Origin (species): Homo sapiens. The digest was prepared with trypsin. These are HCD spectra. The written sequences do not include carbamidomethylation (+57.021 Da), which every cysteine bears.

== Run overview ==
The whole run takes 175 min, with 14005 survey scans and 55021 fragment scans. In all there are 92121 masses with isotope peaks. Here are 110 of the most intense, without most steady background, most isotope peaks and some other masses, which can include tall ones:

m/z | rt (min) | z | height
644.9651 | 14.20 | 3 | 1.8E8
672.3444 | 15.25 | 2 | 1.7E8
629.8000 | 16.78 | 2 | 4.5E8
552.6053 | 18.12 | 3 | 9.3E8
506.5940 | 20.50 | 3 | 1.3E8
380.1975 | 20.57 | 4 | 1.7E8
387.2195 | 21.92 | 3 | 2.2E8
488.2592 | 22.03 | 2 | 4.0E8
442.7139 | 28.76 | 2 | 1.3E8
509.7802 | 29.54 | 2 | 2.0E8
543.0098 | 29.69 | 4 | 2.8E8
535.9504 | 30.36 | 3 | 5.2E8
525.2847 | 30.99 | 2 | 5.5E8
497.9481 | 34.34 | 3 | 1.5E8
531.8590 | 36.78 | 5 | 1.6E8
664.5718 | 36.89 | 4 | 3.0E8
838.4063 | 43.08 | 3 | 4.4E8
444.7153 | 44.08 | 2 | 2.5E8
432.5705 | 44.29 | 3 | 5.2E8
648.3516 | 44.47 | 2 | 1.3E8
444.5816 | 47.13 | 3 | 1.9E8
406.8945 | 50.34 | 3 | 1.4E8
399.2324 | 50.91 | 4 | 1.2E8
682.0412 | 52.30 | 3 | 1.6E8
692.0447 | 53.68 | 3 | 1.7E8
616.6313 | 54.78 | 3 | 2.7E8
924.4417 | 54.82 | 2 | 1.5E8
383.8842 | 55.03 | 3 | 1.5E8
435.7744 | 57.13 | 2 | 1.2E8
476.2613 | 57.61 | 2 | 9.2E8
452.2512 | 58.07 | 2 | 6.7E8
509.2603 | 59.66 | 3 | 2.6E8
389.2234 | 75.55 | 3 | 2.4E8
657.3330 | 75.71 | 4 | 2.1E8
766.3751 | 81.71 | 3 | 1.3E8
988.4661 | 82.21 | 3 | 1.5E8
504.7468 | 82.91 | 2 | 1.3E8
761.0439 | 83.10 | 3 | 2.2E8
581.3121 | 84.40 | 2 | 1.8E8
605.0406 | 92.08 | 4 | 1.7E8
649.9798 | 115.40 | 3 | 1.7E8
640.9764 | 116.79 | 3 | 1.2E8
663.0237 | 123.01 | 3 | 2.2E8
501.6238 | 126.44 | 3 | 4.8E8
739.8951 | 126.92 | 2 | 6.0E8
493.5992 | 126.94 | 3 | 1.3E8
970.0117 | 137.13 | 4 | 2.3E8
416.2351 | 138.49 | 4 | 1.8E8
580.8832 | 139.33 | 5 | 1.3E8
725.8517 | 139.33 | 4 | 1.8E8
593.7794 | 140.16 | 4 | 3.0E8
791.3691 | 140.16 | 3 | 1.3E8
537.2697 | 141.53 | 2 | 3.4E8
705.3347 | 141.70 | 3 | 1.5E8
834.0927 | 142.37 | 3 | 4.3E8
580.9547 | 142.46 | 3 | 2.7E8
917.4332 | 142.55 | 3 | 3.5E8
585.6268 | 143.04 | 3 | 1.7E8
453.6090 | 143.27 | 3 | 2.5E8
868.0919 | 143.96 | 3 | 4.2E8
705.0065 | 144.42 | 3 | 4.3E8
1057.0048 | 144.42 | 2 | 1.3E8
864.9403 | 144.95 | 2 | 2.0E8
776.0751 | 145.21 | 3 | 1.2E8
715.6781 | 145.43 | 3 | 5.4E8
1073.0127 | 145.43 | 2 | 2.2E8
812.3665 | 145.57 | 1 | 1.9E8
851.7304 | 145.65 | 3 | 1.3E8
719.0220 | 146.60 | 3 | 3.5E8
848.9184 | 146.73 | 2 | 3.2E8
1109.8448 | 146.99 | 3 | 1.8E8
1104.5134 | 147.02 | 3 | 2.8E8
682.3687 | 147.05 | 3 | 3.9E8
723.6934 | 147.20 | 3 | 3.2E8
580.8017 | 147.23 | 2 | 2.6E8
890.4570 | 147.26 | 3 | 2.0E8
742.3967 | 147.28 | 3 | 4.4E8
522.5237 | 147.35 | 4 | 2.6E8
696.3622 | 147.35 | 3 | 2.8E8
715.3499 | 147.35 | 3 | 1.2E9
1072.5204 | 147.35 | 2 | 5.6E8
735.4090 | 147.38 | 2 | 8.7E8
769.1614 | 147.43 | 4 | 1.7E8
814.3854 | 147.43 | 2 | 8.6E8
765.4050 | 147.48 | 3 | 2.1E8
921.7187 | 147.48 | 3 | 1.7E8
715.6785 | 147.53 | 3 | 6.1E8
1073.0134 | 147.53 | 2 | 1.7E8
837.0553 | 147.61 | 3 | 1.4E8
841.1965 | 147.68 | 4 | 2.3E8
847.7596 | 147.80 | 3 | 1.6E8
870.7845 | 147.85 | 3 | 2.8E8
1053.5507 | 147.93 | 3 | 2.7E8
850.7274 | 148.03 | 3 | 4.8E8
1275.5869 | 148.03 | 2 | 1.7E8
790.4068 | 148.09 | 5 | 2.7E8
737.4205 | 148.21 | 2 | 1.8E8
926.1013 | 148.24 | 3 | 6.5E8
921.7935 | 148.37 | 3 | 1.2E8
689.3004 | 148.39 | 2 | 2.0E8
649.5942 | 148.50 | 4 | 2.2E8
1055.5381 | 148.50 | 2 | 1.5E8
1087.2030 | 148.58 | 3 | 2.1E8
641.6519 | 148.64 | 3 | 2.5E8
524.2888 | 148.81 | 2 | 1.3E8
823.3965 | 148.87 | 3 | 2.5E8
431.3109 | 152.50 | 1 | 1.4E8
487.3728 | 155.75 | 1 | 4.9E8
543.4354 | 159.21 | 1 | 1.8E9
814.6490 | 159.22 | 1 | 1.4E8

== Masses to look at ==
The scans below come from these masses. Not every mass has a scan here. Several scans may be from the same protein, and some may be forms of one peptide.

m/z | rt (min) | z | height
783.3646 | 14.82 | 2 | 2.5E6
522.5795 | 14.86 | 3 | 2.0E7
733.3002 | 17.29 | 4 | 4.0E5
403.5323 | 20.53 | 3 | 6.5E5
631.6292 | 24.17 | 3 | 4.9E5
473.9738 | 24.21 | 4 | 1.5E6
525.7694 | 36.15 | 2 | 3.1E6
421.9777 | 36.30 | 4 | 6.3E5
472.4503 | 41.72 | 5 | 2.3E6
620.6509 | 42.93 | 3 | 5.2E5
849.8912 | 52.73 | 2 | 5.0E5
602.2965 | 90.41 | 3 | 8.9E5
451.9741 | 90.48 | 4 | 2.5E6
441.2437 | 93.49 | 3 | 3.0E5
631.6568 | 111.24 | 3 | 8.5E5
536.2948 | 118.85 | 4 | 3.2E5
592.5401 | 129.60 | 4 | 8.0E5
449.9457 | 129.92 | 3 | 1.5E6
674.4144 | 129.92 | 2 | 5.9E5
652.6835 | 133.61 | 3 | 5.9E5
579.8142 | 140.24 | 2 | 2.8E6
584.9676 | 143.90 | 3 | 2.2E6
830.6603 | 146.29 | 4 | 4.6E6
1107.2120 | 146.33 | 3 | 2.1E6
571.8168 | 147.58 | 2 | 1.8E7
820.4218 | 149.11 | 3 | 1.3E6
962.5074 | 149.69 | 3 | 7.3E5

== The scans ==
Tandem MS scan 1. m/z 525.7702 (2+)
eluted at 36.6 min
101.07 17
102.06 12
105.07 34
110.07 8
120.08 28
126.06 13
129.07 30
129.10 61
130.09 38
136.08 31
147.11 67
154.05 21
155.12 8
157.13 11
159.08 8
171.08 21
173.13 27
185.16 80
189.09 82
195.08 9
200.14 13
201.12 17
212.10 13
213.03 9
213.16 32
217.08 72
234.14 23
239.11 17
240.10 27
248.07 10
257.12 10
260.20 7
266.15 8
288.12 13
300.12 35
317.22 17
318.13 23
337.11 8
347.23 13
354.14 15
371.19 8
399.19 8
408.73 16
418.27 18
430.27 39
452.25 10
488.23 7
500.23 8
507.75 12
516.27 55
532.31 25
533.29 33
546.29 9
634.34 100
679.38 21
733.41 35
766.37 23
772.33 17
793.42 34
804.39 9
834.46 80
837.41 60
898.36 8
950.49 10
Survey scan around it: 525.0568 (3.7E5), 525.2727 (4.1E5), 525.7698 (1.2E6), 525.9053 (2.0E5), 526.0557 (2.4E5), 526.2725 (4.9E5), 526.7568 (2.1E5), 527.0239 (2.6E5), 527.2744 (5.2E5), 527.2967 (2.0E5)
Peak identities: y1 +K (147.11), y2 +S (234.14), y3 +L (347.23), y5 +GE (533.29), y6 +T (634.34), y7 +V (733.41), y8 +T (834.46), b2 +SE (217.08), b3 +T (318.13), y1-H2O (129.10), y1-NH3 (130.09), y5-NH3 (516.27), y8-H2O++ (408.73), b3-H2O (300.12), b4-H2O (399.19), a2 (189.09), internal TG (159.08), internal TV-CO (173.13), internal TV (201.12), internal TGE (288.12), imm. E (102.06)
Match: SETVTGELSK
How sure: 99%
Other candidates: none close
From: Ankyrin repeat and sterile alpha motif domain-containing protein 1B (ANKS1B, Q7Z6G8)

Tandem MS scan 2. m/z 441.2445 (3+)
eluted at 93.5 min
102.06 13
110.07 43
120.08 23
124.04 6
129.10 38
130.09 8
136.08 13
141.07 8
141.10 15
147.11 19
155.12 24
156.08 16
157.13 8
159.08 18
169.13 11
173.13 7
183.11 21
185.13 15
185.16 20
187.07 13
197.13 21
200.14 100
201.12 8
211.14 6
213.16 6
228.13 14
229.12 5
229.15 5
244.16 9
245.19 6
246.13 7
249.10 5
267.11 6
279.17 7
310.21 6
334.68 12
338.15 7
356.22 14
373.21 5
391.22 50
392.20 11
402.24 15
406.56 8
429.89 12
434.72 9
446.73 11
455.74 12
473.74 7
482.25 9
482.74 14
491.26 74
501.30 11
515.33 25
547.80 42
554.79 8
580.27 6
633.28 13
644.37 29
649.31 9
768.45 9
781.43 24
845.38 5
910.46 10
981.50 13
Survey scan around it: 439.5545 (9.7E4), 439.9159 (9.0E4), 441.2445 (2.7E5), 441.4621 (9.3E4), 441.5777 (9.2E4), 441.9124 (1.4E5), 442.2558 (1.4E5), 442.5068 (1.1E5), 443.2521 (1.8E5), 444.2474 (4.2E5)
Peak identities: y3 +RNI (402.24), y4 +I (515.33), y5 +E (644.37), y6 +H (781.43), y6++ (391.22), y7 +E (910.46), y7++ (455.74), y8 +A (981.50), y8++ (491.26), y9++ +I (547.80), b2 +NI (228.13), y2-NH3 (229.12), y7-H2O++ (446.73), y8-H2O++ (482.25), y8-NH3++ (482.74), a2 (200.14), internal IA-CO (157.13), internal IA (185.13), internal EH-H2O (249.10), internal EH (267.11), internal AEH (338.15), imm. E (102.06), imm. H (110.07)
Match: NIIAEHEIRNI
How sure: 99%
Other candidates: none close
From: Ankyrin repeat and sterile alpha motif domain-containing protein 1B (ANKS1B, Q7Z6G8)

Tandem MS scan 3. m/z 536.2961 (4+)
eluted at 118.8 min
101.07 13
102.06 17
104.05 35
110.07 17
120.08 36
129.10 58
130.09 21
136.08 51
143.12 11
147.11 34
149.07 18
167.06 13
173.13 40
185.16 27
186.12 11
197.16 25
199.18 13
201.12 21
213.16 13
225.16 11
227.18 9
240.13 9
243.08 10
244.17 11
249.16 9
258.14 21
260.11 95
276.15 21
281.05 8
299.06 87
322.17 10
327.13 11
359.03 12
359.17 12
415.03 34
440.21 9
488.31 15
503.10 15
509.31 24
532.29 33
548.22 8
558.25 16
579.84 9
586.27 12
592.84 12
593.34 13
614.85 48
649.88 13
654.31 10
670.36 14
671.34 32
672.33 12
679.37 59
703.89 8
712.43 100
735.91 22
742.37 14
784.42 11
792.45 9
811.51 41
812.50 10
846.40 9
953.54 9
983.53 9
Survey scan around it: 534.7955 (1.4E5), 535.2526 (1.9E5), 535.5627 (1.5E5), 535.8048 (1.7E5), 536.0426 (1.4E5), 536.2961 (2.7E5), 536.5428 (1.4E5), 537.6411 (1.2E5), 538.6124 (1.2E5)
Peak identities: y1 +K (147.11), y2 +E (276.15), y4 +LV (488.31), y12++ (614.85), y13++ +E (679.37), y14++ +L (735.91), y15++ +L (792.45), b2 +GK (186.12), b5 +DQE (558.25), b6 +L (671.34), b7 +L (784.42), b14++ (742.37), y1-H2O (129.10), y1-NH3 (130.09), y2-H2O (258.14), y13-H2O++ (670.36), b6-NH3 (654.31), imm. Q (101.07), imm. E (102.06)
Match: GKDQELLEAARTGNVALVEK picked at isotope +1
How sure: 90%
Other candidates: none close
From: Ankyrin repeat and sterile alpha motif domain-containing protein 1B (ANKS1B, Q7Z6G8)

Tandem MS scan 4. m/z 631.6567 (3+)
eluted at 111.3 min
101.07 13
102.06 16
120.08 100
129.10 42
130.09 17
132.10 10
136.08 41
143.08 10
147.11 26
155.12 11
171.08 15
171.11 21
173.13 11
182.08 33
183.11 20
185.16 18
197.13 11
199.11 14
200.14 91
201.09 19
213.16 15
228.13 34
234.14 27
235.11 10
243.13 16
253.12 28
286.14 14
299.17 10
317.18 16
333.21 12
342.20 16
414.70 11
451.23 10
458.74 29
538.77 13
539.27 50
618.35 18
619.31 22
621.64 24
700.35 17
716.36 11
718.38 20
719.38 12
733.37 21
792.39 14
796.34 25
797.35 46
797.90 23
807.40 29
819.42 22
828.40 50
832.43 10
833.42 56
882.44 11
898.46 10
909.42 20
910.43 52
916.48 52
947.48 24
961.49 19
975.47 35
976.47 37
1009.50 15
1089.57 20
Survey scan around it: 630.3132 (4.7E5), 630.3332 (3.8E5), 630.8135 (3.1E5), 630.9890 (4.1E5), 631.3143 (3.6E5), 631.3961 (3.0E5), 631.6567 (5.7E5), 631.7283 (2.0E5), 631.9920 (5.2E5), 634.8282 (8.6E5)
Peak identities: y1 +K (147.11), y2 +S (234.14), y3 +V (333.21), y6 +GLD (618.35), y7 +D (733.37), y9 +EV (961.49), y10 +K (1089.57), y14++ (797.90), y15++ +A (833.42), b2 +NL (228.13), b3 +A (299.17), y1-H2O (129.10), y1-NH3 (130.09), a2 (200.14), internal DGL (286.14), imm. E (102.06), imm. Y (136.08)
Match: NLAYENVKEVDGLDVSK
How sure: 99%
Other candidates: none close
From: Cytoplasmic dynein 1 heavy chain 1 (DYNC1H1, Q14204)

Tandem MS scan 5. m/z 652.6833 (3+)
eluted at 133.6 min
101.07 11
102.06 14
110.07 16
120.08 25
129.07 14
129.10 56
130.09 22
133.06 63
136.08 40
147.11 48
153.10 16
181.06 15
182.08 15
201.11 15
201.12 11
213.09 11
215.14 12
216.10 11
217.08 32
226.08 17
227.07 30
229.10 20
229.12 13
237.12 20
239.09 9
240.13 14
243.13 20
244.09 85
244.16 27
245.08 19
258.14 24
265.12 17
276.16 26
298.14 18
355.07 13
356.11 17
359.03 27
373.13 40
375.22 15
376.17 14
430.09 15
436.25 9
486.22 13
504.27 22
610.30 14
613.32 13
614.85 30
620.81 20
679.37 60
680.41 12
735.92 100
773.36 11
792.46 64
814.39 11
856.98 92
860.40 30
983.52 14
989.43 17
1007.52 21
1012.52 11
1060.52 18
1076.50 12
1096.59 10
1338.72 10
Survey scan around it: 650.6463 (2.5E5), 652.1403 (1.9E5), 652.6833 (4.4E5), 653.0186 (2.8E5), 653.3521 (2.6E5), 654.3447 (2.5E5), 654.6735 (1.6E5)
Peak identities: y1 +K (147.11), y2 +E (276.16), y3 +V (375.22), y12++ (614.85), y13++ +E (679.37), y14++ +L (735.92), y15++ +L (792.46), y16++ +E (856.98), b2 +DQ (244.09), b3 +E (373.13), b4 +L (486.22), y1-H2O (129.10), y1-NH3 (130.09), y2-H2O (258.14), b2-H2O (226.08), b2-NH3 (227.07), b3-NH3 (356.11), a2 (216.10), internal VE-CO (201.12), internal EL-CO (215.14), internal VE (229.12), internal EL (243.13), imm. Q (101.07), imm. E (102.06)
Match: DQELLEAARTGNVALVEK
How sure: 90%
Other candidates: none close
From: Ankyrin repeat and sterile alpha motif domain-containing protein 1B (ANKS1B, Q7Z6G8)

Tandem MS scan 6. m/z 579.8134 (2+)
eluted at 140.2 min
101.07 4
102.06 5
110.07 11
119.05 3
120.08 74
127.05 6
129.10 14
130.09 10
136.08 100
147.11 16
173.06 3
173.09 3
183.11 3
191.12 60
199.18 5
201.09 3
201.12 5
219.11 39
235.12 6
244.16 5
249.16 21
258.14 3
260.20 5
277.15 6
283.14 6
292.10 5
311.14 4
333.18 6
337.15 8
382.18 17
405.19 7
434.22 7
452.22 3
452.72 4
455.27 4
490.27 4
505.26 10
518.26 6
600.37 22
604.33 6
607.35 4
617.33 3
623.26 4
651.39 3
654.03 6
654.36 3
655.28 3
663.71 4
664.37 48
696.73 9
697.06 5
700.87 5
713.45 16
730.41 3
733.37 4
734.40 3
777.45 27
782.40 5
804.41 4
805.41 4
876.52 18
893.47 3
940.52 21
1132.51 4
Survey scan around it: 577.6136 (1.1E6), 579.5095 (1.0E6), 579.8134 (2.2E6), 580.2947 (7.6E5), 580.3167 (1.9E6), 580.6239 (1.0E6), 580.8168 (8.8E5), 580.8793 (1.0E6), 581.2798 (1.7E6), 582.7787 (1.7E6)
Peak identities: y1 +K (147.11), y2 +I (260.20), y5 +SM(+15.99)L (607.35), y6 +G (664.37), y7 +L (777.45), y8 +Y (940.52), b2 +AF (219.11), b3 +Y (382.18), y1-H2O (129.10), y1-NH3 (130.09), y6-CH4SO (600.37), y7-CH4SO (713.45), y8-CH4SO (876.52), a2 (191.12), internal YL-CO (249.16), internal LGS (258.14), internal YL (277.15), internal FY-CO (283.14), internal GSM(+15.99) (292.10), internal FY (311.14), imm. F (120.08), imm. Y (136.08)
Match: AFYLGSM(+15.99)LIK
How sure: 99%
Other candidates: none close
From: Ankyrin repeat and sterile alpha motif domain-containing protein 1B (ANKS1B, Q7Z6G8)
Probably co-isolated: GDYYRYLAEVATGEK, charge 3, m/z 578.95; its peaks: b2 (173.06), y3 (333.18), y4 (434.22), y5 (505.26), y6 (604.33), b5 (655.28), y7 (733.37), y8 (804.41)

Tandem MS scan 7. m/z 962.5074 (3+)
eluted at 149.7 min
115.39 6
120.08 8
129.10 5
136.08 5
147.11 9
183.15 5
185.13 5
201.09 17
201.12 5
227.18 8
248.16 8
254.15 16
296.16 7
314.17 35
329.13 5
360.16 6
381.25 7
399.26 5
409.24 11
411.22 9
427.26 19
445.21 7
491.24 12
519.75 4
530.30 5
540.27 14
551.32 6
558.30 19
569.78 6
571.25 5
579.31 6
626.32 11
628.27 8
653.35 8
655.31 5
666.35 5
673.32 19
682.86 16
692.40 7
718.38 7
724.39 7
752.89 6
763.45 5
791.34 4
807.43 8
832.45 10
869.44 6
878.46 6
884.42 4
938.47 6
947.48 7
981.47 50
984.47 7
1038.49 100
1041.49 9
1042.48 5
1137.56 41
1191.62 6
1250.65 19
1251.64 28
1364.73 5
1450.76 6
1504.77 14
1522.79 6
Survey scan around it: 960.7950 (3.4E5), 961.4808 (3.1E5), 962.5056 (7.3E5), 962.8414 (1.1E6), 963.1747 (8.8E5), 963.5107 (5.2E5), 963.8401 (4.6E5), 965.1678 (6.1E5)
Peak identities: y1 +K (147.11), y2 +T (248.16), y3 +Y (411.22), y4 +E (540.27), y5 +L (653.35), y6 +A (724.39), y7 +C (884.42), y8 +P (981.47), y8++ (491.24), y9 +G (1038.49), y9++ (519.75), y10 +V (1137.56), y11 +L (1250.65), y13 +SL (1450.76), b2 +EA (201.09), b3 +L (314.17), b4 +L (427.26), b5 +M (558.30), b6 +D (673.32), b8 +PV (869.44), b9 +D (984.47), b10 +G (1041.49), b12 +PI (1251.64), b15 +LAS (1522.79), y1-H2O (129.10), y14-NH3++ (752.89), b3-H2O (296.16), b4-H2O (409.24), b6-H2O (655.31), b15-H2O (1504.77), a4 (399.26), a5 (530.30), internal AL (185.13), internal SL (201.12), internal LL (227.18), internal VGP (254.15), internal PCA (329.13), internal LMD (360.16), internal GPIL (381.25), internal PVDGPI (579.31), imm. Y (136.08)
Match: EALLMDPVDGPILASLLVGPCALEYTK
How sure: 99%
Other candidates: none close
From: Small G protein signaling modulator 1 (SGSM1, Q2NKQ1)

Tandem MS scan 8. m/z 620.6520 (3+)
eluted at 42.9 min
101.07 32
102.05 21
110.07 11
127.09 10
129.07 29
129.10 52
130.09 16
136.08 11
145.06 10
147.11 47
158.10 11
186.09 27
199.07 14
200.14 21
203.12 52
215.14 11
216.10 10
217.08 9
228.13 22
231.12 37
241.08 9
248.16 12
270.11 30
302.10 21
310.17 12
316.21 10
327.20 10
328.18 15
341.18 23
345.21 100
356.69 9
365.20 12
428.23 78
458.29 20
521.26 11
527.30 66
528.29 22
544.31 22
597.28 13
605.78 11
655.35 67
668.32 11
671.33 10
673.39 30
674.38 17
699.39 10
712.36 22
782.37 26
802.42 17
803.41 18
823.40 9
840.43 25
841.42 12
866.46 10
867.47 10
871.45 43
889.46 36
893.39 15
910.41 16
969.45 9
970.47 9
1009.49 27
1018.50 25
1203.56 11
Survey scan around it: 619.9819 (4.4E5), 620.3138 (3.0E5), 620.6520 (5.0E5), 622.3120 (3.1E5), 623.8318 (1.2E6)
Peak identities: no assignments
Match: no reliable match

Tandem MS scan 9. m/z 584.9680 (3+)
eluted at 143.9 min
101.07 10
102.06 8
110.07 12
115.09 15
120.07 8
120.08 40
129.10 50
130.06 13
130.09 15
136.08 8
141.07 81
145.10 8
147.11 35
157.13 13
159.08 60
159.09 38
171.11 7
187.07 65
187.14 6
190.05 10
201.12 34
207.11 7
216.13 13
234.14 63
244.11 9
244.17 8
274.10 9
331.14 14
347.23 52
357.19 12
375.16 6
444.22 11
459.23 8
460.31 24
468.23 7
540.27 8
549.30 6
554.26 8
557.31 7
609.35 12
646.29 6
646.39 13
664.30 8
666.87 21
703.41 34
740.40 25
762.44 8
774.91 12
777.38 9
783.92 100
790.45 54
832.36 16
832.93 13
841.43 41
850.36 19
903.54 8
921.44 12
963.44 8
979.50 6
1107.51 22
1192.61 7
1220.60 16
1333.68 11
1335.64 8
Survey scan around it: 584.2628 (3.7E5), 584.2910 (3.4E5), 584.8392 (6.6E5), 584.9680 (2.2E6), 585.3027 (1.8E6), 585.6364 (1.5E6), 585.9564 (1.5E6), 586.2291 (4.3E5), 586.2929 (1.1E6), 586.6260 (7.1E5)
Peak identities: y1 +K (147.11), y2 +S (234.14), y3 +L (347.23), y4 +I (460.31), y5 +W (646.39), y6 +G (703.41), y7 +S (790.45), y11++ (609.35), y12++ +D (666.87), y13++ +F (740.40), y14++ +S (783.92), y15++ +D (841.43), b2 +AD (187.07), b3 +S (274.10), b7++ (375.16), b8 +T (850.36), b11 +LSG (1107.51), b11++ (554.26), y1-H2O (129.10), y1-NH3 (130.09), y2-H2O (216.13), y14-H2O++ (774.91), b8-H2O (832.36), a2 (159.08), internal LS (201.12), internal GW (244.11), internal SGW (331.14), internal GWI (357.19), internal LSGW (444.22), imm. F (120.08), imm. W (159.09)
Match: ADSFDRGTLSGWILSK
How sure: 99%
Other candidates: none close
From: Calnexin (CANX, P27824)

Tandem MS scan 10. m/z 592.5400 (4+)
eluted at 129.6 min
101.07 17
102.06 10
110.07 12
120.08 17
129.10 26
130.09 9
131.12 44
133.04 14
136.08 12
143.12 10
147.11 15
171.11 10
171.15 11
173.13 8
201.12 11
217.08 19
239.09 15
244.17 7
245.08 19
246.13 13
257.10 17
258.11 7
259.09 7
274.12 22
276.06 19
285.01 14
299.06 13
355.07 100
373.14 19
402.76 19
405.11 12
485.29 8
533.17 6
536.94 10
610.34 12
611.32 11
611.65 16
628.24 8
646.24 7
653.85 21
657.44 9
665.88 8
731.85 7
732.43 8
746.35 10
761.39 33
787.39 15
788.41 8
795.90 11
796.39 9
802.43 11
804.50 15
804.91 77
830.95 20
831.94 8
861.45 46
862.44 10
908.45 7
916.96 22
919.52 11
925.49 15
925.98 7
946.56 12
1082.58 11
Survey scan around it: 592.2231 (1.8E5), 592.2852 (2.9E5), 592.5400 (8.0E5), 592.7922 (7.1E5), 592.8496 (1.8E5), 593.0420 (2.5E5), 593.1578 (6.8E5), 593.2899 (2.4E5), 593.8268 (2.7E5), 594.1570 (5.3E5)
Peak identities: y1 +K (147.11), y6 (657.44), y7 +F (804.50), y7++ (402.76), y8 +D (919.52), y10++ +HY (610.34), y11++ +S (653.85), y13++ +SQ (761.39), y14++ +S (804.91), y14+++ (536.94), y15++ +L (861.45), b2 +LC (274.12), b5 +DEQ (646.24), y1-H2O (129.10), y1-NH3 (130.09), y14-H2O++ (795.90), y14-NH3++ (796.39), y16-NH3++ (916.96), b5-H2O (628.24), a2 (246.13), internal GL-CO (143.12), internal GL (171.11), internal LS-CO (173.13), internal LS (201.12), internal DE-CO (217.08), internal DE (245.08), internal EQ (258.11), internal CD (276.06), internal DEQ (373.14), internal CDE (405.11), internal CDEQ (533.17), imm. Q (101.07), imm. E (102.06), imm. H (110.07), imm. F (120.08), imm. C(cam) (133.04), imm. Y (136.08)
Match: LCDEQLSSQSHYDFGLRALK
How sure: 99%
Other candidates: none close
From: Cytoplasmic dynein 1 heavy chain 1 (DYNC1H1, Q14204)

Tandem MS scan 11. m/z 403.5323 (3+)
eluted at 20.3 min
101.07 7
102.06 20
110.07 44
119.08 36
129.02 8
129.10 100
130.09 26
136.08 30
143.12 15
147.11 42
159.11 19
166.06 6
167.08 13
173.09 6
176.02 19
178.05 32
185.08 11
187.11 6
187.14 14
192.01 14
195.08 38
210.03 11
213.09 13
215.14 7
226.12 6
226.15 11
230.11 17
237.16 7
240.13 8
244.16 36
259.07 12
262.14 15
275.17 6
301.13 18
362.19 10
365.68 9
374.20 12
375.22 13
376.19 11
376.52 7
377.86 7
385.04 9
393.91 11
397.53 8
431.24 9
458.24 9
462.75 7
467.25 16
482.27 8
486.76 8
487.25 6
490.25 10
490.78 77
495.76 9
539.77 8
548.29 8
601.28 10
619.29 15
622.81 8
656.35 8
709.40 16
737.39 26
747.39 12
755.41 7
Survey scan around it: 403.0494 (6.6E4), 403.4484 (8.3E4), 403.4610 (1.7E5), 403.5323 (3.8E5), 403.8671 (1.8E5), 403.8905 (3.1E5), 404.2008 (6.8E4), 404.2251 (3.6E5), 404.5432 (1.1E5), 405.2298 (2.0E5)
Peak identities: y1 +K (147.11), y2 +D (262.14), y3 +L (375.22), y4 +D (490.25), y5 +E (619.29), y6 +K (747.39), y6++ (374.20), y8++ +SV (467.25), y1-H2O (129.10), y1-NH3 (130.09), y5-H2O (601.28), y6-NH3++ (365.68), y8-H2O++ (458.24), b2-NH3 (259.07), a1 (101.07), precursor-H2O+++ (397.53), imm. E (102.06)
Match: QM(+15.99)SVKEDLDK
How sure: 99%
Other candidates: none close
From: Cytoplasmic dynein 1 heavy chain 1 (DYNC1H1, Q14204)

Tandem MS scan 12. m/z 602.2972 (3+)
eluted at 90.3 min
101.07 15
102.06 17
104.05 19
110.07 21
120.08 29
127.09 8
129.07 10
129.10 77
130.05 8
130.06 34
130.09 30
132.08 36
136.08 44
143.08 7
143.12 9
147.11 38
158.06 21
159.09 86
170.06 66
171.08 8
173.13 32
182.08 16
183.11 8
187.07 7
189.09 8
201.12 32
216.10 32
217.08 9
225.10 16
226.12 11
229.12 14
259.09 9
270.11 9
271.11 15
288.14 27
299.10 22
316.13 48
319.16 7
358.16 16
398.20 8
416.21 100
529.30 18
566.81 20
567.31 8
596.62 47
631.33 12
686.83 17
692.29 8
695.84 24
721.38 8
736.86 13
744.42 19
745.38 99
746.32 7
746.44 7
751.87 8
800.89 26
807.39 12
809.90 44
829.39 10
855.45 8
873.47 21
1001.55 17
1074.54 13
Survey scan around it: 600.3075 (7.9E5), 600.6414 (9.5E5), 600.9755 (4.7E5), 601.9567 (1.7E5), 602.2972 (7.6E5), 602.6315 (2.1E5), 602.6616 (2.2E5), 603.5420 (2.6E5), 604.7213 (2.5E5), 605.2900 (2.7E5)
Peak identities: y1 +K (147.11), y3 +GD (319.16), y4 +P (416.21), y5 +L (529.30), y7 +SK (744.42), y8 +E (873.47), y9 +K (1001.55), y11++ +EM (631.33), y12++ +E (695.84), y13++ +V (745.38), y14++ +E (809.90), b2 +WE (316.13), y1-H2O (129.10), y1-NH3 (130.09), y4-H2O (398.20), y8-H2O (855.45), y14-H2O++ (800.89), a2 (288.14), precursor-NH3+++ (596.62), internal ES-CO (189.09), internal EV-CO (201.12), internal ES (217.08), internal EV (229.12), internal EE (259.09), internal PGD (270.11), internal EVE (358.16), imm. E (102.06), imm. M (104.05), imm. W (159.09)
Match: WEVEEMKESKLPGDK
How sure: 99%
Other candidates: none close
From: Calnexin (CANX, P27824)

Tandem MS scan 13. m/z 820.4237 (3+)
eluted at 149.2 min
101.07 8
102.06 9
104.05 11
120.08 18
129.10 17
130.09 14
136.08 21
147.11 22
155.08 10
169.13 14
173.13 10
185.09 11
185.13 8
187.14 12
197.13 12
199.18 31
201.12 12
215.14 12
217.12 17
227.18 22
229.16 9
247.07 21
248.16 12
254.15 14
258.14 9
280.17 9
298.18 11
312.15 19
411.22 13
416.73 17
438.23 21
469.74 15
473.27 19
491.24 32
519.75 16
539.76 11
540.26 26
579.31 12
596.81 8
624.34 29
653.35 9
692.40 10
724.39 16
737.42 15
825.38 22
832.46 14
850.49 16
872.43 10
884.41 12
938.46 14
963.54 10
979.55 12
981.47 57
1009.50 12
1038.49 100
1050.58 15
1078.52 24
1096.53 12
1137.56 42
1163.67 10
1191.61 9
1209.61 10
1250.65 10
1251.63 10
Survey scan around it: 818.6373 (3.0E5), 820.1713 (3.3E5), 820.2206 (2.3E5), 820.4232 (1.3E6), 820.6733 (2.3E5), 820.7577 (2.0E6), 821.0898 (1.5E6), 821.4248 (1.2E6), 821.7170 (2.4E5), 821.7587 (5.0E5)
Against scan 7, this peptide measures about 426.25 Da lighter. Shared peaks include that scan's y6, y7, y8, y8++, y9, y9++, y10 and y11. Shifted by that mass: that scan's b6 to 247.07 (b2 here), b12 to 825.38 (b8 here), b15 to 1096.53 (b11 here).
Peak identities: y1 +K (147.11), y2 +T (248.16), y3 +Y (411.22), y4 +E (540.26), y5 +L (653.35), y6 +A (724.39), y7 +C (884.41), y8 +P (981.47), y8++ (491.24), y9 +G (1038.49), y9++ (519.75), y10 +V (1137.56), y11 +L (1250.65), b2 +MD (247.07), b8 (825.38), b9 +L (938.46), b10 +A (1009.50), b11 +S (1096.53), b12 +L (1209.61), y1-H2O (129.10), y1-NH3 (130.09), b11-H2O (1078.52), b12-H2O (1191.61), internal GP (155.08), internal PV-CO (169.13), internal SL-CO (173.13), internal LA (185.13), internal PV (197.13), internal IL-CO (199.18), internal SL (201.12), internal IL (227.18), internal VGP (254.15), internal DPV (312.15), internal PVDGPI (579.31), imm. E (102.06), imm. M (104.05), imm. Y (136.08)
Match: MDPVDGPILASLLVGPCALEYTK
How sure: 99%
Other candidates: none close
From: Small G protein signaling modulator 1 (SGSM1, Q2NKQ1)

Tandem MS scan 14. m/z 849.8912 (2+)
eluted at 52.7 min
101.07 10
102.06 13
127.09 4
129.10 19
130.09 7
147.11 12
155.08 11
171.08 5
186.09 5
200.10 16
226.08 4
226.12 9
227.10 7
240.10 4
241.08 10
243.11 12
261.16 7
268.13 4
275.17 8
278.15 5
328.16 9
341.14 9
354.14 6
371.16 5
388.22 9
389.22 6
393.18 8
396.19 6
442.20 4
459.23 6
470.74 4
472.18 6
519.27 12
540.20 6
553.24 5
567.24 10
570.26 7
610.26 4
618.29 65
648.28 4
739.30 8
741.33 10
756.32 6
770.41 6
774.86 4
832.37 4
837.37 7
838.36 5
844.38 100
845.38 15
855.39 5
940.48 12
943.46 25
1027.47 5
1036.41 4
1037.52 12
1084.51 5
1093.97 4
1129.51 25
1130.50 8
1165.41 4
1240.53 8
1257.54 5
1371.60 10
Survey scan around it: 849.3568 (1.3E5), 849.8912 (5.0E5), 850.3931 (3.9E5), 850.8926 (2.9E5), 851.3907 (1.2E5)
Peak identities: y1 +K (147.11), y2 +M (278.15), y3 +D (393.18), y5 +PQ (618.29), y7 +PE (844.38), y8 +V (943.46), y10 +GE (1129.51), b2 +AQ (200.10), b3 +Q (328.16), b4 +N (442.20), b5 +Q (570.26), b7 +GE (756.32), b8 +V (855.39), y1-H2O (129.10), y1-NH3 (130.09), y11-NH3 (1240.53), y13-H2O++ (741.33), b5-NH3 (553.24), b6-NH3 (610.26), b7-NH3 (739.30), b8-H2O (837.37), b8-NH3 (838.36), internal QG (186.09), internal PQ (226.12), internal PE (227.10), internal QN (243.11), internal PQD (341.14), internal QQN (371.16), internal PQDM (472.18), internal PEPQD (567.24), imm. Q (101.07), imm. E (102.06)
Match: AQQNQGEVPEPQDMK
How sure: 99%
Other candidates: none close
From: Cytoplasmic dynein 1 heavy chain 1 (DYNC1H1, Q14204)

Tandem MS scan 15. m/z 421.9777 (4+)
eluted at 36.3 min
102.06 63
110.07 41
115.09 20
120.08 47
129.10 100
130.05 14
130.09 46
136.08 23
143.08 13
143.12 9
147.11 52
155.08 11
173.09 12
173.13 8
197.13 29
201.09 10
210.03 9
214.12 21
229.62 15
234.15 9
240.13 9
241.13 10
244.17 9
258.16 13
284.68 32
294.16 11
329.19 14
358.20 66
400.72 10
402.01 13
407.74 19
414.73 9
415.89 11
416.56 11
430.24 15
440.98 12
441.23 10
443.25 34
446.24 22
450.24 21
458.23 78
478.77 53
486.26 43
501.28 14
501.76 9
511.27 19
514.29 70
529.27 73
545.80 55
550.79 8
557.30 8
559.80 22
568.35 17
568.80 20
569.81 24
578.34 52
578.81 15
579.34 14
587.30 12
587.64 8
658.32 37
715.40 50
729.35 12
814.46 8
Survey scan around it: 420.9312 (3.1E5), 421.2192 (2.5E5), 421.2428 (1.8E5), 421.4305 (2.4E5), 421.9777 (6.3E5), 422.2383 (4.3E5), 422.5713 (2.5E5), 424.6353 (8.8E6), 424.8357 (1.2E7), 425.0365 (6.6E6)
Peak identities: y1 +K (147.11), y5 (578.34), y6 +H (715.40), y6++ (358.20), y7++ +V (407.74), y8++ +A (443.25), y9++ +A (478.77), y10++ +A (514.29), y11++ +E (578.81), b2 +TR (258.16), b3 +A (329.19), b4 +E (458.23), b4++ (229.62), b5 +A (529.27), b6 +E (658.32), b7 +A (729.35), y1-H2O (129.10), y1-NH3 (130.09), y11-H2O++ (569.81), b2-NH3 (241.13), a4 (430.24), a5 (501.28), internal AA-CO (115.09), internal AA (143.08), internal AE-CO (173.09), internal AE (201.09), internal AAA (214.12), internal VHG (294.16), imm. E (102.06), imm. H (110.07), imm. F (120.08)
Match: TRAEAEAAAVHGARFK
How sure: 99%
Other candidates: none close
From: RNA-binding protein 26 (RBM26, Q5T8P6)

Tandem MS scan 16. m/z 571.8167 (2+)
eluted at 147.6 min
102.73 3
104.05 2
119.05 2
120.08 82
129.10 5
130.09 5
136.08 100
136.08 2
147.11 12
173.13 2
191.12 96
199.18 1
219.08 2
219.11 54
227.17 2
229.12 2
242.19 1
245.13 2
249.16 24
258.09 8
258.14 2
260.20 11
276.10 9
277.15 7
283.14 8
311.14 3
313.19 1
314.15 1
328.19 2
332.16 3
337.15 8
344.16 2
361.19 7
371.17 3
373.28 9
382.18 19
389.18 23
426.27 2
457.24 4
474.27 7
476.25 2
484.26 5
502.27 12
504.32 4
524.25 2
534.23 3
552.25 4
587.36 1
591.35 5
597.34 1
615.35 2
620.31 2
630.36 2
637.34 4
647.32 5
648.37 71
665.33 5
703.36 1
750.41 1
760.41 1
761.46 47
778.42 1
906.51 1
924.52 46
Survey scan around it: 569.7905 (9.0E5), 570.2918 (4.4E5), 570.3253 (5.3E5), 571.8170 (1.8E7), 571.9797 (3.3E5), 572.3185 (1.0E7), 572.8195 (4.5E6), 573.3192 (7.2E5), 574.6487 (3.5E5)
Relative to scan 6, this peptide measures about 15.99 Da lighter. Shared peaks include scan 6's b2, b3, y1 and y2. Moved by the same mass: scan 6's y5 to 591.35, y6 to 648.37, y7 to 761.46, y8 to 924.52.
Peak identities: y1 +K (147.11), y2 +I (260.20), y3 +L (373.28), y4 +M (504.32), y5 +S (591.35), y6 +G (648.37), y7 +L (761.46), y8 +Y (924.52), b2 +AF (219.11), b3 +Y (382.18), y1-H2O (129.10), y1-NH3 (130.09), y2-H2O (242.19), y6-H2O (630.36), y8-H2O (906.51), a2 (191.12), internal LI-CO (199.18), internal SM (219.08), internal LI (227.17), internal ML (245.13), internal YL-CO (249.16), internal GSM-H2O (258.09), internal LGS (258.14), internal GSM (276.10), internal YL (277.15), internal FY-CO (283.14), internal FY (311.14), internal SML-H2O (314.15), internal SML (332.16), internal LGSM (389.18), imm. M (104.05), imm. F (120.08), imm. Y (136.08)
Match: AFYLGSMLIK
How sure: 99%
Other candidates: none close
From: Ankyrin repeat and sterile alpha motif domain-containing protein 1B (ANKS1B, Q7Z6G8)

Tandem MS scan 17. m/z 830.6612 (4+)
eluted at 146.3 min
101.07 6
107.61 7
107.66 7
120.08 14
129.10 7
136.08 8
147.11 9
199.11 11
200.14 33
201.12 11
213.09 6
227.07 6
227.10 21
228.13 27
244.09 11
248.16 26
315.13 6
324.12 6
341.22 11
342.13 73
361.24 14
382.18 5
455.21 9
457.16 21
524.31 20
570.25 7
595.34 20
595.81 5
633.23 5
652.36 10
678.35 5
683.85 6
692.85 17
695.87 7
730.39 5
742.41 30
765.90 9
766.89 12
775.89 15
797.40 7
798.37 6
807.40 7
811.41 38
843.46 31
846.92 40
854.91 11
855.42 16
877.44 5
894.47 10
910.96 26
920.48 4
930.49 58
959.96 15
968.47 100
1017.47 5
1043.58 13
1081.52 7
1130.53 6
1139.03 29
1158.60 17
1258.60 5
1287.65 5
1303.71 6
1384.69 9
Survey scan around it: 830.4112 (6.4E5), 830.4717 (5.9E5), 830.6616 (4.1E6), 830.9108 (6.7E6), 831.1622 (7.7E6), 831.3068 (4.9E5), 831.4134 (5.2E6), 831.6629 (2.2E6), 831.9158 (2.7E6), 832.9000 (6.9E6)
Peak identities: y1 +K (147.11), y2 +T (248.16), y3 +I (361.24), y4 +Y (524.31), y5 +A (595.34), y6 +F (742.41), y7 +T (843.46), y8 +S (930.49), y9 +L (1043.58), y10 +D (1158.60), y11 +E (1287.65), y12 +P (1384.69), y12++ (692.85), b2 +NI (228.13), b3 +I (341.22), b6 +AEH (678.35), b7 +E (807.40), b8 +I (920.48), b10++ +RN (595.81), b11 +I (1303.71), b11++ (652.36), b12++ +S (695.87), b13++ +C (775.89), b14++ +A (811.41), b15++ +A (846.92), b16++ +Q (910.96), b17++ +D (968.47), b19++ +PE (1081.52), b20++ +D (1139.03), y1-H2O (129.10), y12-H2O++ (683.85), b13-H2O++ (766.89), b17-NH3++ (959.96), b20-NH3++ (1130.53), a2 (200.14), internal PE-CO (199.11), internal IS (201.12), internal DP (213.09), internal PE (227.10), internal QD (244.09), internal AQD (315.13), internal DPE-H2O (324.12), internal DPE (342.13), internal FAY (382.18), internal PEDL (455.21), internal DPED (457.16), imm. Q (101.07), imm. F (120.08), imm. Y (136.08)
Match: NIIAEHEIRNISCAAQDPEDLSTFAYITK
How sure: 99%
Other candidates: none close
From: Ankyrin repeat and sterile alpha motif domain-containing protein 1B (ANKS1B, Q7Z6G8)

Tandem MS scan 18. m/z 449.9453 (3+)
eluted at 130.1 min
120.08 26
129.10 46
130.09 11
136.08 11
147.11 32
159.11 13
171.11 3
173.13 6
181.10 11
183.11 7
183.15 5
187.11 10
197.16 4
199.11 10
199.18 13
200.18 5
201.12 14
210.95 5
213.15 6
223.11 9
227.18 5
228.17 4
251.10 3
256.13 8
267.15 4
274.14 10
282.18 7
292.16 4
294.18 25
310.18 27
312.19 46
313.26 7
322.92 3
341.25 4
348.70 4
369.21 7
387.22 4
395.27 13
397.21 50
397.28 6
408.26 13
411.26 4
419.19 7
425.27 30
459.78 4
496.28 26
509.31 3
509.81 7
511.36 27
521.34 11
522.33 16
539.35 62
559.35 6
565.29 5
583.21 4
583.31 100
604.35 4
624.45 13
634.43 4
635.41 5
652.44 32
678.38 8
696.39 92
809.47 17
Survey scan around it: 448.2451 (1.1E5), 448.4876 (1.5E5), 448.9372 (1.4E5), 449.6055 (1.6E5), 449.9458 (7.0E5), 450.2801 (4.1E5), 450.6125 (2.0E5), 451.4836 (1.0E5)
Peak identities: y1 +K (147.11), y2 +Y (310.18), y3 +S (397.21), y3++ (199.11), y4 +V (496.28), y5 +S (583.31), y6 +L (696.39), y6++ (348.70), y7 +I (809.47), b2 +KV (228.17), b5 +PTI (539.35), b6 +I (652.44), y1-H2O (129.10), y1-NH3 (130.09), y2-H2O (292.16), y5-H2O (565.29), y6-H2O (678.38), b4-H2O (408.26), b5-H2O (521.34), b5-NH3 (522.33), b6-H2O (634.43), b6-NH3 (635.41), a2 (200.18), a5 (511.36), a6 (624.45), internal SV-CO (159.11), internal LS-CO (173.13), internal LS-H2O (183.11), internal SV (187.11), internal II-CO (199.18), internal LS (201.12), internal SY-CO (223.11), internal II (227.18), internal SY (251.10), internal SVS-H2O (256.13), internal SVS (274.14), internal PTI-H2O (294.18), internal PTI (312.19), internal LSVS (387.22), internal VPTI (411.26), internal PTII (425.27), imm. Y (136.08)
Match: KVPTIILSVSYK
How sure: 99%
Other candidates: none close
From: Ankyrin repeat and sterile alpha motif domain-containing protein 1B (ANKS1B, Q7Z6G8)

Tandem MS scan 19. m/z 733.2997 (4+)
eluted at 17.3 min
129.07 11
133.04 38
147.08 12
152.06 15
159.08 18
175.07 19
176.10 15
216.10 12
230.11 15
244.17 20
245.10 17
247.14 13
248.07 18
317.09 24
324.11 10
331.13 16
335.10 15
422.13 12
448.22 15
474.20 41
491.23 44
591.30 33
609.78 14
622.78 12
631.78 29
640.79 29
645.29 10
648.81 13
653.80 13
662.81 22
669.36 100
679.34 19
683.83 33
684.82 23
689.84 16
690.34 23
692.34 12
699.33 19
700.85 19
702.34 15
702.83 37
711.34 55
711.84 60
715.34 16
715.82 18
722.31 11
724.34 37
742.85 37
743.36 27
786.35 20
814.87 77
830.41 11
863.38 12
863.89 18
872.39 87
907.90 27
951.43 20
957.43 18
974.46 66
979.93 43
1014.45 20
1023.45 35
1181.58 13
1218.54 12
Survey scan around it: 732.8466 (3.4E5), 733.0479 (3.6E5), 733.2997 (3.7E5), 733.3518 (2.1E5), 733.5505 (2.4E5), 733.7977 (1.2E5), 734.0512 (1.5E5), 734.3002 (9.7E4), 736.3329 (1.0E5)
Peak identities: y10 (1181.58), y10++ (591.30), y11++ +N(+0.98) (648.81), y12++ +T (699.33), y13++ +S (742.85), y14++ +S (786.35), y15++ +G (814.87), y16++ +D (872.39), y17++ +A (907.90), y18++ +S (951.43), y19++ +G (979.93), y20++ +S (1023.45), b2 +SS (175.07), b3 +C (335.10), b4 +S (422.13), y16-H2O++ (863.38), y16-NH3++ (863.89), y20-H2O++ (1014.45), b3-H2O (317.09), a2 (147.08), internal GSA (216.10), internal GSAD (331.13), imm. C(cam) (133.04)
Match: SSCSSCSQSGSADGSSTN(+0.98)GCNHERAPLK picked at isotope +1
How sure: 60%
Other candidates: none close
From: Small G protein signaling modulator 1 (SGSM1, Q2NKQ1), if the peptide is right

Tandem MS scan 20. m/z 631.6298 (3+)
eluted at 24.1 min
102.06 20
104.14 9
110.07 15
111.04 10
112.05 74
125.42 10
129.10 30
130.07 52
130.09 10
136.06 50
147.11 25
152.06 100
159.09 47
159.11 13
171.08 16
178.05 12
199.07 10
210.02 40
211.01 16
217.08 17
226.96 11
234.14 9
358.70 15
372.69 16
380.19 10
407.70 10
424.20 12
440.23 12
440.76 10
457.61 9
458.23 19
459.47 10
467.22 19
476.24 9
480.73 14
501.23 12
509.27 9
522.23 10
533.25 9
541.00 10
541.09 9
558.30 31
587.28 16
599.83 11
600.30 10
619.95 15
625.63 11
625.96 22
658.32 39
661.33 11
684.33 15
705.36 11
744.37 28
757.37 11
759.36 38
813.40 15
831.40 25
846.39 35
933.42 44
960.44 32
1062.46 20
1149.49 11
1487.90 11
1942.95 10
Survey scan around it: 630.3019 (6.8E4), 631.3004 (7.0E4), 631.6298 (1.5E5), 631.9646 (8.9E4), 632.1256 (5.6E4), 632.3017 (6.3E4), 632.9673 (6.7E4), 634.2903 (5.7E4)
Peak identities: y1 +K (147.11), y2 +S (234.14), y4 +HS (458.23), y5 +E (587.28), y6 +A (658.32), y7 +T (759.36), y7++ (380.19), y8 +S (846.39), y9 +S (933.42), y9++ (467.22), y10 +E (1062.46), y11 +S (1149.49), b5 (558.30), b6 +W (744.37), b6++ (372.69), b7 +S (831.40), b8 +E (960.44), b8++ (480.73), y1-H2O (129.10), y1-NH3 (130.09), y4-H2O (440.23), b2-H2O (171.08), b7-H2O (813.40), precursor-H2O+++ (625.63), precursor-NH3+++ (625.96), internal SE-H2O (199.07), internal SE (217.08), imm. E (102.06), imm. H (110.07), imm. W (159.09)
Match: TSRVNWSESSTAEHSSK
How sure: 99%
Other candidates: none close
From: Ankyrin repeat and sterile alpha motif domain-containing protein 1B (ANKS1B, Q7Z6G8)

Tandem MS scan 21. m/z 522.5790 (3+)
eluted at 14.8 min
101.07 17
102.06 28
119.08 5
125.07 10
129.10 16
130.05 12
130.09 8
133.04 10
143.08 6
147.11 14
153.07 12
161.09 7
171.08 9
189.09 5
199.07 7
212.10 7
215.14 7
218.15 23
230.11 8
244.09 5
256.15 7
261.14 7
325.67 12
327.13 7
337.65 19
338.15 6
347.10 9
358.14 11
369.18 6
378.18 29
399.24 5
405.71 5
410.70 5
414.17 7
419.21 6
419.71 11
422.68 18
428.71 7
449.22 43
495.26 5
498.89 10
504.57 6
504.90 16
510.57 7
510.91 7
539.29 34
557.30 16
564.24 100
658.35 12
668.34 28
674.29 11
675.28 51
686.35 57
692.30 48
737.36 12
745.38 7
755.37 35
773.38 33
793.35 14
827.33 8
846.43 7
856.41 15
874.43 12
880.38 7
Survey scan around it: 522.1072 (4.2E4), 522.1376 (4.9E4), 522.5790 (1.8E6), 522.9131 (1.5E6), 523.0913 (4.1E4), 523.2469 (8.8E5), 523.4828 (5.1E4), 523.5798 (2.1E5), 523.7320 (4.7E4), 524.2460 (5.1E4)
Peak identities: y1 +K (147.11), y2 +A (218.15), y3 +C (378.18), y4 +A (449.22), y5 +D (564.24), y6 +Q (692.30), y7 +T (793.35), y8 +S (880.38), b3 +ELR (399.24), b5 +GT (557.30), b6 +E (686.35), b7 +S (773.38), b8 +T (874.43), y1-H2O (129.10), y1-NH3 (130.09), y6-H2O (674.29), y6-NH3 (675.28), y6-H2O++ (337.65), y6-NH3++ (338.15), b5-H2O (539.29), b6-H2O (668.34), b7-H2O (755.37), b8-H2O (856.41), b8-H2O++ (428.71), a1 (102.06), a2 (215.14), a6 (658.35), a7 (745.38), a8 (846.43), internal ST-CO (161.09), internal ST-H2O (171.08), internal ST (189.09), internal TQ-H2O (212.10), internal TQ (230.11), internal QD (244.09), internal DAC (347.10), imm. Q (101.07), imm. C(cam) (133.04)
Match: ELRGTESTQDACAK
How sure: 99%
Other candidates: none close
From: Ankyrin repeat and sterile alpha motif domain-containing protein 1B (ANKS1B, Q7Z6G8)

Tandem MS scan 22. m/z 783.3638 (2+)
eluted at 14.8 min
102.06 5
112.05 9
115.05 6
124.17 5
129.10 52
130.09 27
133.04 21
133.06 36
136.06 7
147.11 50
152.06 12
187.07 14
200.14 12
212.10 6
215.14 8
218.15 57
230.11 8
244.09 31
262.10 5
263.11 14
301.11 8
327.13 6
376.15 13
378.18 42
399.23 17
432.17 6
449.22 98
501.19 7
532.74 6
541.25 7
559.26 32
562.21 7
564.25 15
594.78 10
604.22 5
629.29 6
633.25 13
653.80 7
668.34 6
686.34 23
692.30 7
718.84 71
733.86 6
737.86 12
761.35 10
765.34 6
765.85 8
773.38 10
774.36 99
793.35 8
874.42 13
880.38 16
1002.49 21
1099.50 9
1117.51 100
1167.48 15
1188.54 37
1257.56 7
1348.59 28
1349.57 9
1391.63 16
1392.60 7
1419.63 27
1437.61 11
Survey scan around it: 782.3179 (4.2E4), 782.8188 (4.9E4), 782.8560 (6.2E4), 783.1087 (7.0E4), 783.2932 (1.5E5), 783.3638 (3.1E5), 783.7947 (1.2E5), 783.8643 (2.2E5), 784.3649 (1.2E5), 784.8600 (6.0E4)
Same neutral mass as scan 21, at another charge and at about the same time. The peaks in common include that scan's y1, y2, y3, y4, y5, y6, y7 and y8.
Peak identities: y1 +K (147.11), y2 +A (218.15), y3 +C (378.18), y4 +A (449.22), y5 +D (564.25), y6 +Q (692.30), y7 +T (793.35), y8 +S (880.38), y11 +GTE (1167.48), y13++ +LR (718.84), b3 +ELR (399.23), b6 +GTE (686.34), b7 +S (773.38), b8 +T (874.42), b9 +Q (1002.49), b10 +D (1117.51), b10++ (559.26), b11 +A (1188.54), b11++ (594.78), b12 +C (1348.59), b13 +A (1419.63), y1-H2O (129.10), y1-NH3 (130.09), y2-H2O (200.14), b6-H2O (668.34), b10-H2O (1099.50), a1 (102.06), a2 (215.14), precursor-H2O++ (774.36), internal DA (187.07), internal TQ-H2O (212.10), internal TQ (230.11), internal QD (244.09), internal STQD (432.17), imm. C(cam) (133.04)
Match: ELRGTESTQDACAK
How sure: 99%
Other candidates: none close
From: Ankyrin repeat and sterile alpha motif domain-containing protein 1B (ANKS1B, Q7Z6G8)

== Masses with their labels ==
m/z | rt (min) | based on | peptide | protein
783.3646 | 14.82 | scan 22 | ELRGTESTQDACAK | ANKS1B
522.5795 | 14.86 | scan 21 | ELRGTESTQDACAK | ANKS1B
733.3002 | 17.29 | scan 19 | SSCSSCSQSGSADGSSTN(+0.98)GCNHERAPLK picked at isotope +1 (uncertain) | SGSM1, if the peptide is right
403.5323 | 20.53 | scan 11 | QM(+15.99)SVKEDLDK | DYNC1H1
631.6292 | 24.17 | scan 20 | TSRVNWSESSTAEHSSK | ANKS1B
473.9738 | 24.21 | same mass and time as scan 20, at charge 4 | TSRVNWSESSTAEHSSK | ANKS1B
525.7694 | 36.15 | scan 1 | SETVTGELSK | ANKS1B
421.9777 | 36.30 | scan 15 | TRAEAEAAAVHGARFK | RBM26
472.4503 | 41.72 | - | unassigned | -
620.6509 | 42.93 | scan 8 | unassigned | -
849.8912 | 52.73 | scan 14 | AQQNQGEVPEPQDMK | DYNC1H1
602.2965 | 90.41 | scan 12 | WEVEEMKESKLPGDK | CANX
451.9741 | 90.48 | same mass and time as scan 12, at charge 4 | WEVEEMKESKLPGDK | CANX
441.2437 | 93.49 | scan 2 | NIIAEHEIRNI | ANKS1B
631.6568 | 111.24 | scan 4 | NLAYENVKEVDGLDVSK | DYNC1H1
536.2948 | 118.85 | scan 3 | GKDQELLEAARTGNVALVEK picked at isotope +1 | ANKS1B
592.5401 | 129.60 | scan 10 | LCDEQLSSQSHYDFGLRALK | DYNC1H1
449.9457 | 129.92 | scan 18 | KVPTIILSVSYK | ANKS1B
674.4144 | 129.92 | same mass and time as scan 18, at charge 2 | KVPTIILSVSYK | ANKS1B
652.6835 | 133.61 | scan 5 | DQELLEAARTGNVALVEK | ANKS1B
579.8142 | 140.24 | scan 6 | AFYLGSM(+15.99)LIK | ANKS1B
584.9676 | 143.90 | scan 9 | ADSFDRGTLSGWILSK | CANX
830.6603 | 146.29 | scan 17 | NIIAEHEIRNISCAAQDPEDLSTFAYITK | ANKS1B
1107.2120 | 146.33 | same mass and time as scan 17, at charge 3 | NIIAEHEIRNISCAAQDPEDLSTFAYITK | ANKS1B
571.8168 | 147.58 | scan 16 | AFYLGSMLIK | ANKS1B
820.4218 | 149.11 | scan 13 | MDPVDGPILASLLVGPCALEYTK | SGSM1
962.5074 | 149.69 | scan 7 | EALLMDPVDGPILASLLVGPCALEYTK | SGSM1

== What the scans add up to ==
- Scans 1, 2, 3, 5, 6, 16, 17, 18, 20, 21 and 22: 9 peptides of Ankyrin repeat and sterile alpha motif domain-containing protein 1B (ANKS1B, Q7Z6G8). These scans cover residues 2-21, 321-330, 751-767, 1064-1087, 1101-1112 and 1123-1151 of its 1248 residues.
- Scans 4, 10, 11 and 14: 4 peptides of Cytoplasmic dynein 1 heavy chain 1 (DYNC1H1, Q14204). These scans cover residues 492-506, 524-540, 2075-2094 and 3275-3284 of its 4646 residues.
- Scans 7 and 13: 2 peptides of Small G protein signaling modulator 1 (SGSM1, Q2NKQ1). These scans cover residues 158-184 of its 1148 residues. Scan 19 may belong here too.
- Scans 9 and 12: 2 peptides of Calnexin (CANX, P27824). These scans cover residues 72-87 and 104-118 of its 592 residues.